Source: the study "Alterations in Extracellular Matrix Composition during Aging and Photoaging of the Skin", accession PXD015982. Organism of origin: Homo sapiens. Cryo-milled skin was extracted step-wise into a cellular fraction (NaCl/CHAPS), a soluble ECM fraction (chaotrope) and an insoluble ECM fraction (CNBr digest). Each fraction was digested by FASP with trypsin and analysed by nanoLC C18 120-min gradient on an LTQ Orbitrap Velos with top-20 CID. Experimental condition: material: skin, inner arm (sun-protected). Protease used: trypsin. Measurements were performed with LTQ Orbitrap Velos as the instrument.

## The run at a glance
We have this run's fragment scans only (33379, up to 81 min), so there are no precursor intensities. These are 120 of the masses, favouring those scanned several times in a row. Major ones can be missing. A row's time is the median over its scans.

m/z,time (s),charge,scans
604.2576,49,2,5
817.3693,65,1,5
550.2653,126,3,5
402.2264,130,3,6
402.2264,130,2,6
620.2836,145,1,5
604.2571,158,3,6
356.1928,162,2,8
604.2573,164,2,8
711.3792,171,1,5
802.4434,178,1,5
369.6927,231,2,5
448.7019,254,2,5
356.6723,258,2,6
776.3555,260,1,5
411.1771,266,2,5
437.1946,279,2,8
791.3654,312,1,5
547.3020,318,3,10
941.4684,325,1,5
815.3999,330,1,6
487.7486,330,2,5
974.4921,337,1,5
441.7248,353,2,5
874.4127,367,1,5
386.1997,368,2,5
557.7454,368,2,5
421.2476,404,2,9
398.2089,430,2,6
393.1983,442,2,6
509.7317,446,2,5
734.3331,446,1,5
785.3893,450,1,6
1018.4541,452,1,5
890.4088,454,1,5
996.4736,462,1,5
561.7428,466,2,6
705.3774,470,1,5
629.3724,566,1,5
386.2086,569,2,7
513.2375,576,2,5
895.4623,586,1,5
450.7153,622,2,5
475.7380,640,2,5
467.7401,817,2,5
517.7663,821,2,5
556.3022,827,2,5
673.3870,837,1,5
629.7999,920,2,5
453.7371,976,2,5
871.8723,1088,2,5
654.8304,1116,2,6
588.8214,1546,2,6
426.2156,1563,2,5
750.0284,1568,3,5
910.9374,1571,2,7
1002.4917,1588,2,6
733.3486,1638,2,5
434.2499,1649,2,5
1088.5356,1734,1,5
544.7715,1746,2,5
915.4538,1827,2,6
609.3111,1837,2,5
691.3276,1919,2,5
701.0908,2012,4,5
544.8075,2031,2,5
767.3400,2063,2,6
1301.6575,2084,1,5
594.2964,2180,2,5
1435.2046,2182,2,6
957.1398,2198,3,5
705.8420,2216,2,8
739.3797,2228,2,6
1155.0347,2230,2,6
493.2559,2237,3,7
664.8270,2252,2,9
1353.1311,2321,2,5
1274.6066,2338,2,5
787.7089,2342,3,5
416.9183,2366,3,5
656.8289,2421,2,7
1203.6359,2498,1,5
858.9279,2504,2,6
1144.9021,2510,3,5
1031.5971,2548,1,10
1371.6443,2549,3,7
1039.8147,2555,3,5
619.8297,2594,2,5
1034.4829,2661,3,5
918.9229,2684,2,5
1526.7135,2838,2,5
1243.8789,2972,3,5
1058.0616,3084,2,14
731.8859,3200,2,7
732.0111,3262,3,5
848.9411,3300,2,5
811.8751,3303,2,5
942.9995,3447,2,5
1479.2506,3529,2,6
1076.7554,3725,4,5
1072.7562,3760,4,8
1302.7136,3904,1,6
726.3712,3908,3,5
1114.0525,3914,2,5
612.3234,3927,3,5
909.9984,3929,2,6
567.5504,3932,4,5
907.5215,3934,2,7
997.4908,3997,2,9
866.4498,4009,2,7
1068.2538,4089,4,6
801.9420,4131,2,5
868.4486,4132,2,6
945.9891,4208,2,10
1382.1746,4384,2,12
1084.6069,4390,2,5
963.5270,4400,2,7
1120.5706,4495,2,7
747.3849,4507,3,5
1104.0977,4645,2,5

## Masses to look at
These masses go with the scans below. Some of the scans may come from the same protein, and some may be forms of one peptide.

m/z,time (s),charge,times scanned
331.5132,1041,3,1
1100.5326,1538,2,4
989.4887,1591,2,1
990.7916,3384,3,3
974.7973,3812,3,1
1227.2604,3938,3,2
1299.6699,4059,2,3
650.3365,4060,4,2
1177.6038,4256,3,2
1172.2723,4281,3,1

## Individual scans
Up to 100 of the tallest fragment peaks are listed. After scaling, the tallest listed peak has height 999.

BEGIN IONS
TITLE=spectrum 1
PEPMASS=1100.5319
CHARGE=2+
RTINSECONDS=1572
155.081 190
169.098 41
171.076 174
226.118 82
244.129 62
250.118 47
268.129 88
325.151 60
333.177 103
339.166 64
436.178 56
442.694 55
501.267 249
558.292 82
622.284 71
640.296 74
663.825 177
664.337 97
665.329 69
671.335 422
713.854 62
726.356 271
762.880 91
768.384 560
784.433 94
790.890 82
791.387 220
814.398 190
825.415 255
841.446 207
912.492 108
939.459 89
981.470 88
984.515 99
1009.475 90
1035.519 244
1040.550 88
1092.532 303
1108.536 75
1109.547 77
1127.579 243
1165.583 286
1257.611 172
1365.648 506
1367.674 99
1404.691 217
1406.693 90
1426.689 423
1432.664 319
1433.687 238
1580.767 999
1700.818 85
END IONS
Sequences that fit:
  GETGPAGRPGEVGPP(+15.99)GPP(+15.99)GPAGEK, probability 35%
  another sequence or form, probability 65%
Source protein: Collagen alpha-1(I) chain (COL1A1, P02452), if the peptide is right
Annotated peaks: {"int GPA": 226.12, "int GPP(+15.99)": 268.13, "int GPP(+15.99)G": 325.15, "y3": 333.18, "int P(+15.99)GPA": 339.17, "y5": 501.27, "y6": 558.29, "y7": 671.34, "b8": 726.36, "y8": 768.38, "y9": 825.42, "a11": 981.47, "b11": 1009.48, "y11": 1035.52, "y12": 1092.53, "b12": 1108.54, "b12 13C": 1109.55, "b13": 1165.58, "a16": 1404.69, "b16": 1432.66}

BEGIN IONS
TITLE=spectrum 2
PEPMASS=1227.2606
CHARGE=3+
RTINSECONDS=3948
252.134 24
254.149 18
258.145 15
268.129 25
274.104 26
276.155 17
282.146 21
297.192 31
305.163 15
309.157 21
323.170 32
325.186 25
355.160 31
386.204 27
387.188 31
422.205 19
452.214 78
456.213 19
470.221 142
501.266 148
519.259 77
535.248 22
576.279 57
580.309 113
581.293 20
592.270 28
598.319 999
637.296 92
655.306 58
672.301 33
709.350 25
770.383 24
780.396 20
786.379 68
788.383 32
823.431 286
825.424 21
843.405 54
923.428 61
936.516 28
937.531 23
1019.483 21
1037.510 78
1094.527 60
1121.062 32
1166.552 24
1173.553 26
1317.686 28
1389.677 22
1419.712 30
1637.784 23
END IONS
Sequences that fit: no peptide assigned

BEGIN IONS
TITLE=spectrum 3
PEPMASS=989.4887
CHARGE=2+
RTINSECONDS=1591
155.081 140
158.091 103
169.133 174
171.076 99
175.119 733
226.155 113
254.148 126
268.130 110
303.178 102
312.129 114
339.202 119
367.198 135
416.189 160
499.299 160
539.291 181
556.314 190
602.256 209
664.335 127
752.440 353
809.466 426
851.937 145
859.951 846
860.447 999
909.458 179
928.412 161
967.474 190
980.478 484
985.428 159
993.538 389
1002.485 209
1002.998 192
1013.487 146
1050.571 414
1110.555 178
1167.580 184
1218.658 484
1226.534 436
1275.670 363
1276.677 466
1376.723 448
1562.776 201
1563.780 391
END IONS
Sequences that fit:
  SGDRGETGPAGP(+15.99)AGPVGPVGAR, probability 75%
  another sequence or form, probability 25%
Source protein: Collagen alpha-1(I) chain (COL1A1, P02452), if the peptide is right
Annotated peaks: {"int GP": 155.08, "y1-NH3": 158.09, "int GP(+15.99)": 171.08, "y1": 175.12, "int GPV": 254.15, "y3": 303.18, "b4": 416.19, "y5": 499.30, "y6-NH3": 539.29, "y6": 556.31, "b6": 602.26, "y8": 752.44, "y9": 809.47, "y19++": 859.95, "y19++ 13C": 860.45, "b10": 928.41, "parent-H2O++": 980.48, "b11": 985.43, "y11": 993.54, "y12": 1050.57, "y14": 1218.66, "b14": 1226.53, "y15": 1275.67, "y15 13C": 1276.68, "y16": 1376.72, "y18": 1562.78}

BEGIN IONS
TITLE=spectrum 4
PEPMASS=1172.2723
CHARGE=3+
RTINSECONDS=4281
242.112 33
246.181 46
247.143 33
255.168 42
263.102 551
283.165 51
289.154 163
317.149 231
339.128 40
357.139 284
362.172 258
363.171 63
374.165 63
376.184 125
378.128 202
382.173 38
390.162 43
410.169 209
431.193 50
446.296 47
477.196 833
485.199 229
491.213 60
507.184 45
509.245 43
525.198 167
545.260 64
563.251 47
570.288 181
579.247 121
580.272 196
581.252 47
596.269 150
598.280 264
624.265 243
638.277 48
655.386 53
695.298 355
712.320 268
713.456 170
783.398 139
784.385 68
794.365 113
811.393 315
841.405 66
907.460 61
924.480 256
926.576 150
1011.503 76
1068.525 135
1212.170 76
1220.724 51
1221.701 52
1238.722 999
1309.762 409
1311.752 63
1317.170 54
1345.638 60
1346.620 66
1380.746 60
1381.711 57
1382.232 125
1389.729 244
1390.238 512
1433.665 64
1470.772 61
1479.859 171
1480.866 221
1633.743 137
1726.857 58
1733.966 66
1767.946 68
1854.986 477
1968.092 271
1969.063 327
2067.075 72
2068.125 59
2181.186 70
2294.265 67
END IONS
Sequences that fit:
  DVFDFIPGSDQLNVISC(+57.02)QGLAPSQGRPGLSLVK, probability 98%
Source protein: Collagen alpha-1(VI) chain (COL6A1, P12109)
Annotated peaks: {"int PGS": 242.11, "y2": 246.18, "int PGSD": 357.14, "b3": 362.17, "int DFI": 376.18, "int FDF": 410.17, "y4": 446.30, "b4": 477.20, "int PGSDQ": 485.20, "a5": 596.27, "int PGSDQL": 598.28, "b5": 624.27, "y13++": 655.39, "y7": 713.46, "y9": 926.58, "y12-H2O": 1220.72, "y12-NH3": 1221.70, "y12": 1238.72, "y13": 1309.76, "y27-H2O++": 1380.75, "y27++": 1389.73, "y27++ 13C": 1390.24, "y15": 1479.86, "y15 13C": 1480.87, "y17": 1767.95, "y18": 1854.99, "y19": 1968.09, "y21": 2181.19, "y22": 2294.27}

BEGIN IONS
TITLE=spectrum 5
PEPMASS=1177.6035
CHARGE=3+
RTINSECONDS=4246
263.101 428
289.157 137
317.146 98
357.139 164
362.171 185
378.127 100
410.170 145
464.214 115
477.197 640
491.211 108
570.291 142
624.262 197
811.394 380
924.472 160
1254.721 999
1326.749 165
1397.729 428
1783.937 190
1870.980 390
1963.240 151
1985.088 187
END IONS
Sequences that fit:
  DVFDFIPGSDQLNVISC(+57.02)QGLAPSQGRP(+15.99)GLSLVK, probability 35%
  another sequence or form, probability 65%
Source protein: Collagen alpha-1(VI) chain (COL6A1, P12109), if the peptide is right
Annotated peaks: {"int FD": 263.10, "int PGSD": 357.14, "b3": 362.17, "int FDF": 410.17, "b4": 477.20, "b5": 624.26, "y12": 1254.72, "y27++": 1397.73, "y17": 1783.94, "y18": 1870.98}

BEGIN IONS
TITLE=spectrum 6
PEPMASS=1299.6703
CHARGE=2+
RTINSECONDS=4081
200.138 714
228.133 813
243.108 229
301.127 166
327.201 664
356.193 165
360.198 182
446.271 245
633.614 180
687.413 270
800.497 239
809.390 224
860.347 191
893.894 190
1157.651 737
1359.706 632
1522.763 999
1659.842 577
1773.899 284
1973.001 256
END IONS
Sequences that fit:
  NLVWNAGALHYSDEVEIIQGLTR, probability 90%
Source protein: Collagen alpha-1(VI) chain (COL6A1, P12109)
Annotated peaks: {"a2": 200.14, "b2": 228.13, "int NAG": 243.11, "int WN": 301.13, "b3": 327.20, "y4": 446.27, "y6": 687.41, "y7": 800.50, "b8-NH3": 809.39, "y10": 1157.65, "y12": 1359.71, "y13": 1522.76, "y14": 1659.84}

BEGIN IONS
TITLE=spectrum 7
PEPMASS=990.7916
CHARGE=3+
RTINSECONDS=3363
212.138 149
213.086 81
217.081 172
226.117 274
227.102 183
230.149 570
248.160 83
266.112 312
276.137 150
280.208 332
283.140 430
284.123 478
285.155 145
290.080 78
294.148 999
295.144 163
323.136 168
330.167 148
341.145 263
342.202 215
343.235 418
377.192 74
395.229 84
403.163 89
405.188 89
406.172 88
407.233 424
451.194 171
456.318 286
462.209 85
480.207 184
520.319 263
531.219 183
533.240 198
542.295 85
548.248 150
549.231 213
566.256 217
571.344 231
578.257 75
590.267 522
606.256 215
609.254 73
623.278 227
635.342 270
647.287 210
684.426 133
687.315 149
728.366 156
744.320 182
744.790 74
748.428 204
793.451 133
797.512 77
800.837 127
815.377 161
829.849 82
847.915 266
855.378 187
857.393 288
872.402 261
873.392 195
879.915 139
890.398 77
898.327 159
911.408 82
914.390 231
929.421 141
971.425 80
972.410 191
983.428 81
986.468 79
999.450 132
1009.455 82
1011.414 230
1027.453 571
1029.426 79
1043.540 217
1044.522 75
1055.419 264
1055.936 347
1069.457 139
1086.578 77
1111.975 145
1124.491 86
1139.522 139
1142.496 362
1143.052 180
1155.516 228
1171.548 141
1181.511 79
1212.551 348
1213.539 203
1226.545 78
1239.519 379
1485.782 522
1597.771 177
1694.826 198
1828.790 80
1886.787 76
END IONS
Sequences that fit:
  GPEGPQGPP(+15.99)GHQGPP(+15.99)GPDEC(+57.02)EILDIIM(+15.99)K, probability 60%
  another sequence or form, probability 40%
Source protein: Collagen alpha-1(VI) chain (COL6A1, P12109), if the peptide is right
Annotated peaks: {"y2-CH4SO": 230.15, "b3-H2O": 266.11, "y2-H2O": 276.14, "int GPQ": 283.14, "b3": 284.12, "y2": 294.15, "b4-H2O": 323.14, "b4": 341.15, "int ILD": 342.20, "y3-CH4SO": 343.24, "int C(+57.02)EI": 403.16, "int PP(+15.99)GH": 405.19, "y3": 407.23, "y4-CH4SO": 456.32, "int PP(+15.99)GPD": 480.21, "y4": 520.32, "b6-H2O": 548.25, "b6-NH3": 549.23, "b6": 566.26, "y5-CH4SO": 571.34, "b12++": 578.26, "int PP(+15.99)GHQG": 590.27, "b7-NH3": 606.26, "int PP(+15.99)GPDE": 609.25, "b7": 623.28, "y5": 635.34, "y6-CH4SO": 684.43, "y6": 748.43, "y7-CH4SO": 797.51, "b9-H2O": 815.38, "y15-CH4SO++": 847.92, "b10-H2O": 872.40, "y15++": 879.92, "b10": 890.40, "b11-H2O": 1009.46, "b11": 1027.45, "b21++": 1055.42, "y9-CH4SO": 1086.58, "b22++": 1111.98, "b12": 1155.52, "b13": 1212.55, "y14-CH4SO": 1597.77, "y15-CH4SO": 1694.83}

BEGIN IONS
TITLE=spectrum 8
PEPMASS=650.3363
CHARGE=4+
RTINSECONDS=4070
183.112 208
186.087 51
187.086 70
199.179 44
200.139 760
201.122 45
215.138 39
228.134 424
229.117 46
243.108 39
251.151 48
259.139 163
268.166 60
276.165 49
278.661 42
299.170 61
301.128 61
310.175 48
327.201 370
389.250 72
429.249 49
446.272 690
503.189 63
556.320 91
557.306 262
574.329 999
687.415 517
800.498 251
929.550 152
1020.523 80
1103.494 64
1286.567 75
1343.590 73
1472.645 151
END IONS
The same neutral mass as scan 6, in a different charge state and at about the same time. Shared peaks include that scan's b2, b3, y4, y6 and y7.
Sequences that fit:
  NLVWNAGALHYSDEVEIIQGLTR, probability 90%
Source protein: Collagen alpha-1(VI) chain (COL6A1, P12109)
Annotated peaks: {"int NA": 186.09, "a2": 200.14, "int EV-CO": 201.12, "int LT": 215.14, "b2": 228.13, "int EV": 229.12, "int NAG": 243.11, "int LH": 251.15, "y2-NH3": 259.14, "y2": 276.17, "y5-H2O++": 278.66, "int IQG": 299.17, "int WN": 301.13, "b3-NH3": 310.18, "b3": 327.20, "y3": 389.25, "y4-NH3": 429.25, "y4": 446.27, "int HYSD": 503.19, "y5-H2O": 556.32, "y5-NH3": 557.31, "y5": 574.33, "y6": 687.42, "y7": 800.50, "y8": 929.55}

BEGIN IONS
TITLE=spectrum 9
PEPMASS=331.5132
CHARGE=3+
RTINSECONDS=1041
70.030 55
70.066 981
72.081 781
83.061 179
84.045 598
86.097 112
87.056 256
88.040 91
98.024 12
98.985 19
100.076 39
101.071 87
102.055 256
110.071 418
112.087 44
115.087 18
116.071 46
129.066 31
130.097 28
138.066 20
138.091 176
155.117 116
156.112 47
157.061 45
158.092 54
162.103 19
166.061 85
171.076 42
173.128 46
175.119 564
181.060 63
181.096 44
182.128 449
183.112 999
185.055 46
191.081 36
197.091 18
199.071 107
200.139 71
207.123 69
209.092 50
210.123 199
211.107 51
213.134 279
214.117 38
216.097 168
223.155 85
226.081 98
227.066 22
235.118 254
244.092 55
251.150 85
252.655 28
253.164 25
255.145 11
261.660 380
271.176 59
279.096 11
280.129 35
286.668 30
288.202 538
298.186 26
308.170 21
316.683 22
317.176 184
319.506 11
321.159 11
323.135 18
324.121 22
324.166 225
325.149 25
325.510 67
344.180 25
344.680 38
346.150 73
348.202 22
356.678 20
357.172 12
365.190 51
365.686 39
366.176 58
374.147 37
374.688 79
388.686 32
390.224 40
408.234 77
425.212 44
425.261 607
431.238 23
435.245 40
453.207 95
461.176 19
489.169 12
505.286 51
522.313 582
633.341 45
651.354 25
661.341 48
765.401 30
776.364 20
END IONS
Sequences that fit:
  QVNEPHIR, probability 99%
Source protein: Collagen alpha-1(VI) chain (COL6A1, P12109)
Annotated peaks: {"imm(P)": 70.07, "imm(V)": 72.08, "imm(E-H2O)": 84.05, "imm(L/I)": 86.10, "imm(N)": 87.06, "a1": 101.07, "imm(E)": 102.06, "imm(H)": 110.07, "imm(R-NH3)": 112.09, "y1-NH3": 158.09, "y1": 175.12, "a2": 200.14, "int PH-CO": 207.12, "b2-H2O": 210.12, "b2-NH3": 211.11, "y3++": 213.13, "int VN": 214.12, "int NE-CO": 216.10, "int HI-CO": 223.16, "int NE-H2O": 226.08, "int PH": 235.12, "int NE": 244.09, "int HI": 251.15, "y4++": 261.66, "y2-NH3": 271.18, "y2": 288.20, "y5-H2O++": 317.18, "b3-H2O": 324.17, "b3-NH3": 325.15, "parent-H2O+++": 325.51, "int PHI": 348.20, "y6-NH3++": 374.69, "y3-NH3": 408.23, "y3": 425.26, "b4-H2O": 453.21, "y4-NH3": 505.29, "y4": 522.31, "y5-H2O": 633.34, "y5": 651.35, "y6": 765.40}

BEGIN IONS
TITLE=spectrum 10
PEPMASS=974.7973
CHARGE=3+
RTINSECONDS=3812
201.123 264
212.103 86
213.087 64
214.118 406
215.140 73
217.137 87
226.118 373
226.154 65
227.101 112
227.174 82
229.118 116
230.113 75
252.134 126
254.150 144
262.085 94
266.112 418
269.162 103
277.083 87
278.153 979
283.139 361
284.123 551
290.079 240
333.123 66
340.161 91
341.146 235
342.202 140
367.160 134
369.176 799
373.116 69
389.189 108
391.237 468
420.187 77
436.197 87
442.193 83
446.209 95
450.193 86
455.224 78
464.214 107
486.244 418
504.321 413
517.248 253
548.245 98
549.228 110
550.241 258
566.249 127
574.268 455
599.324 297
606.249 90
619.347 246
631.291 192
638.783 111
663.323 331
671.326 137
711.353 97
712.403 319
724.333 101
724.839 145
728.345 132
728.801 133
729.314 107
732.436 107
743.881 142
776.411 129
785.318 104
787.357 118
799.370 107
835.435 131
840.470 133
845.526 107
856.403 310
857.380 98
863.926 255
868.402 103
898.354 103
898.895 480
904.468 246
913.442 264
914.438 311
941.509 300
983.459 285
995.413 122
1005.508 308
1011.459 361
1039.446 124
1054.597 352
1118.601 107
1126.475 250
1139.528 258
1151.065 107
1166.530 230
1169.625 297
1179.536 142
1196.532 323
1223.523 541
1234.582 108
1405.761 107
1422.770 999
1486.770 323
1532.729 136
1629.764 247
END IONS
Sequences that fit:
  GPEGPQGPPGHQGPPGPDEC(+57.02)EILDIIMK, probability 99%
Source protein: Collagen alpha-1(VI) chain (COL6A1, P12109)
Annotated peaks: {"int GPP": 252.13, "b3-H2O": 266.11, "y2": 278.15, "int GPQ": 283.14, "b3": 284.12, "int GPQG": 340.16, "b4": 341.15, "int ILD": 342.20, "int PGPD": 367.16, "int PPGH": 389.19, "y3": 391.24, "b5-H2O": 420.19, "int PPGPD": 464.21, "y4": 504.32, "int PPGHQ": 517.25, "b6-H2O": 548.25, "b6-NH3": 549.23, "b6": 566.25, "int PPGHQG": 574.27, "b7-NH3": 606.25, "y5": 619.35, "b14-NH3++": 638.78, "b16++": 724.33, "b16++ 13C": 724.84, "y6": 732.44, "b9-H2O": 799.37, "y7": 845.53, "b10-H2O": 856.40, "b10-NH3": 857.38, "y15++": 863.93, "b11": 1011.46, "b21++": 1039.45, "b12": 1139.53, "b13-NH3": 1179.54, "b13": 1196.53, "y23-NH3++": 1234.58, "y13": 1532.73, "y14": 1629.76}

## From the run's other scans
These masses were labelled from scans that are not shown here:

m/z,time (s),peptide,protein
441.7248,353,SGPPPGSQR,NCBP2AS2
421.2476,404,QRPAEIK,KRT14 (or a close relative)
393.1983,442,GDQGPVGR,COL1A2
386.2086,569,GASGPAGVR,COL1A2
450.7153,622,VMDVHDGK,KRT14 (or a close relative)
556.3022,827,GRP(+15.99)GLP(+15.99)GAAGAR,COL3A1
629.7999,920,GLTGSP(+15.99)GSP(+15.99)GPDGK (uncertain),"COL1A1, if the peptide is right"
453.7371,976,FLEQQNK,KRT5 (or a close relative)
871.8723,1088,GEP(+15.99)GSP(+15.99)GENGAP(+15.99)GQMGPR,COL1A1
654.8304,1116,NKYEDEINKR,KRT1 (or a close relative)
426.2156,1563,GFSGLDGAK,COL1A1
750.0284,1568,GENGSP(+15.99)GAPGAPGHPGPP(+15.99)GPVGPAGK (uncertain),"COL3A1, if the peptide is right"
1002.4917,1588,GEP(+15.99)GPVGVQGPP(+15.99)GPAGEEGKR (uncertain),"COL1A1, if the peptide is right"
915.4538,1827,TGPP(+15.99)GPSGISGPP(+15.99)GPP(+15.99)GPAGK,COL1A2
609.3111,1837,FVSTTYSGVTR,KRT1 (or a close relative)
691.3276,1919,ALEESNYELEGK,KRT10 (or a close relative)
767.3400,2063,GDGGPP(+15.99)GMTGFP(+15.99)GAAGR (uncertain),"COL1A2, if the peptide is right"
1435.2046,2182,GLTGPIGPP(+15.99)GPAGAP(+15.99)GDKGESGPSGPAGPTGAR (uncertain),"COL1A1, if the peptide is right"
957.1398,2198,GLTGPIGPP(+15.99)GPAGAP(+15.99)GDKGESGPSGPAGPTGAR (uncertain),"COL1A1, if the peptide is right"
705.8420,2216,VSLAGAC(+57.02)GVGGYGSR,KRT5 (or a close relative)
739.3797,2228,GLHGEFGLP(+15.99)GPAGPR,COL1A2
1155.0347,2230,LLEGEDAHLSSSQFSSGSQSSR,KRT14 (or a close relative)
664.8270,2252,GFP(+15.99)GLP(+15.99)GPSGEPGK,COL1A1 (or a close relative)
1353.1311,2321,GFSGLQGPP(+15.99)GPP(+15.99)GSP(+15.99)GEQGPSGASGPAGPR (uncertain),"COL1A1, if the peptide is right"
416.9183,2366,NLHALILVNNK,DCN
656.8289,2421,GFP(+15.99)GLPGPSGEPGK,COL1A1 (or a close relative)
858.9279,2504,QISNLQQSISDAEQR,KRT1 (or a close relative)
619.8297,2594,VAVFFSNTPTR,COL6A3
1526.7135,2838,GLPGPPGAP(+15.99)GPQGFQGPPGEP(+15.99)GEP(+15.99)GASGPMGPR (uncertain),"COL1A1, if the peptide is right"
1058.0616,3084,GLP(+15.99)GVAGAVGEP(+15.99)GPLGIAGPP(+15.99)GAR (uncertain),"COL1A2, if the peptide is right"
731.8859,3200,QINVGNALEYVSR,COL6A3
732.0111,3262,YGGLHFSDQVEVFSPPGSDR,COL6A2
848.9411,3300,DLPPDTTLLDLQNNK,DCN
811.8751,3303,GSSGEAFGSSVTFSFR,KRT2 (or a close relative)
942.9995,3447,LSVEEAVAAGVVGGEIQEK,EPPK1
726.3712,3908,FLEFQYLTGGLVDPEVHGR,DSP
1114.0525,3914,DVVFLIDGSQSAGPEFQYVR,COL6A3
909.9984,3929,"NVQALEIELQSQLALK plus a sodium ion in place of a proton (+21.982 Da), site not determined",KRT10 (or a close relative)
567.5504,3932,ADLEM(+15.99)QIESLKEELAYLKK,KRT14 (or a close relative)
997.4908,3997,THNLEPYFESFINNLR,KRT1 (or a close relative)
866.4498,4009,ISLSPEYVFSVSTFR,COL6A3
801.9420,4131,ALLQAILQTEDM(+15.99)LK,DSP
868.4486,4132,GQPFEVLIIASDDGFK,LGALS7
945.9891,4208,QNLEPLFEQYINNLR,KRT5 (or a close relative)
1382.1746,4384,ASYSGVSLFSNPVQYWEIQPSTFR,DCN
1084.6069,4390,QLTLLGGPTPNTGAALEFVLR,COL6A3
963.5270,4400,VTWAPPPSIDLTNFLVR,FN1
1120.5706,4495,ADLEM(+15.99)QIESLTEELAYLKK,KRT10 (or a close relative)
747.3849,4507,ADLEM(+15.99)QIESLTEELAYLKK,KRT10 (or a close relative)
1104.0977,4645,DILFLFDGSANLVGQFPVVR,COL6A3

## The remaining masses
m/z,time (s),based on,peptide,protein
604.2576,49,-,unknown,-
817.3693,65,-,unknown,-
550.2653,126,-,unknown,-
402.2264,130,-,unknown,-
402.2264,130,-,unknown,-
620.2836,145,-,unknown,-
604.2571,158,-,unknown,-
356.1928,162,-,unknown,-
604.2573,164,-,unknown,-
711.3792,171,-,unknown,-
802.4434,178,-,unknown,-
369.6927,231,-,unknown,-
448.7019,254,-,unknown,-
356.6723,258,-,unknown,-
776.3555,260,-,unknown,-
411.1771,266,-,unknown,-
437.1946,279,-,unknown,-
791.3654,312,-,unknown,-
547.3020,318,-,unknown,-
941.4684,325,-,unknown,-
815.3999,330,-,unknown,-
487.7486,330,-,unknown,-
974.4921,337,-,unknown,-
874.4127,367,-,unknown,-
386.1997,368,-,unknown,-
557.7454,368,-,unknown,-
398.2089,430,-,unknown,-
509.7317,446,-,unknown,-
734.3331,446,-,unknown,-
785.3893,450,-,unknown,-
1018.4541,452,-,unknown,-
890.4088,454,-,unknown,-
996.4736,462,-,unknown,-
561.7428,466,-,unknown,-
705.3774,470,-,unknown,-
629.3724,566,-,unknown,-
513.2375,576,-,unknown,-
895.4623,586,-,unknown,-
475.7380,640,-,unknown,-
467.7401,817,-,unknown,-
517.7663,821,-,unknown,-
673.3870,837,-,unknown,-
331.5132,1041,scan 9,QVNEPHIR,COL6A1
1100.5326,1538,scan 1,GETGPAGRPGEVGPP(+15.99)GPP(+15.99)GPAGEK (only a guess),"COL1A1, if the peptide is right"
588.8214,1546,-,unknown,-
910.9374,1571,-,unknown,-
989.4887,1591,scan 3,SGDRGETGPAGP(+15.99)AGPVGPVGAR (uncertain),"COL1A1, if the peptide is right"
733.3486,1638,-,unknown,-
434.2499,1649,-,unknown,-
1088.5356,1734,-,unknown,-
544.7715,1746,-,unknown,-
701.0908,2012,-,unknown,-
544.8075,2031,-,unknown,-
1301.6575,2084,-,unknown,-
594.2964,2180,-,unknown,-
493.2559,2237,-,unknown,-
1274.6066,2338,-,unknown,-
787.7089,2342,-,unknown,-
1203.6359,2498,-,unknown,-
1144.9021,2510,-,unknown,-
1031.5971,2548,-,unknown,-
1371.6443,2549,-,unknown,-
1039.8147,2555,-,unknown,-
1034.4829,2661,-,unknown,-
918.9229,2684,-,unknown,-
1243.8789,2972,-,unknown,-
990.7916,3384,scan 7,GPEGPQGPP(+15.99)GHQGPP(+15.99)GPDEC(+57.02)EILDIIM(+15.99)K (uncertain),"COL6A1, if the peptide is right"
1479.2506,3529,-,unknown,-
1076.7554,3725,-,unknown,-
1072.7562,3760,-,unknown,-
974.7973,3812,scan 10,GPEGPQGPPGHQGPPGPDEC(+57.02)EILDIIMK,COL6A1
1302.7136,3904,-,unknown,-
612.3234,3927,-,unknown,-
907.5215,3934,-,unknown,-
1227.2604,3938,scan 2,unknown,-
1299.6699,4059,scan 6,NLVWNAGALHYSDEVEIIQGLTR,COL6A1
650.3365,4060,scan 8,NLVWNAGALHYSDEVEIIQGLTR,COL6A1
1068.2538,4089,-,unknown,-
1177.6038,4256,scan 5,DVFDFIPGSDQLNVISC(+57.02)QGLAPSQGRP(+15.99)GLSLVK (only a guess),"COL6A1, if the peptide is right"
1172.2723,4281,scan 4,DVFDFIPGSDQLNVISC(+57.02)QGLAPSQGRPGLSLVK,COL6A1

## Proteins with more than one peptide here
- Scans 4, 6, 8, 9 and 10: 4 peptides of Collagen alpha-1(VI) chain (COL6A1, P12109). These scans cover residues 83-105, 575-602, 758-790 and 977-984 of its 1028 residues. Scans 5 and 7 may belong here too.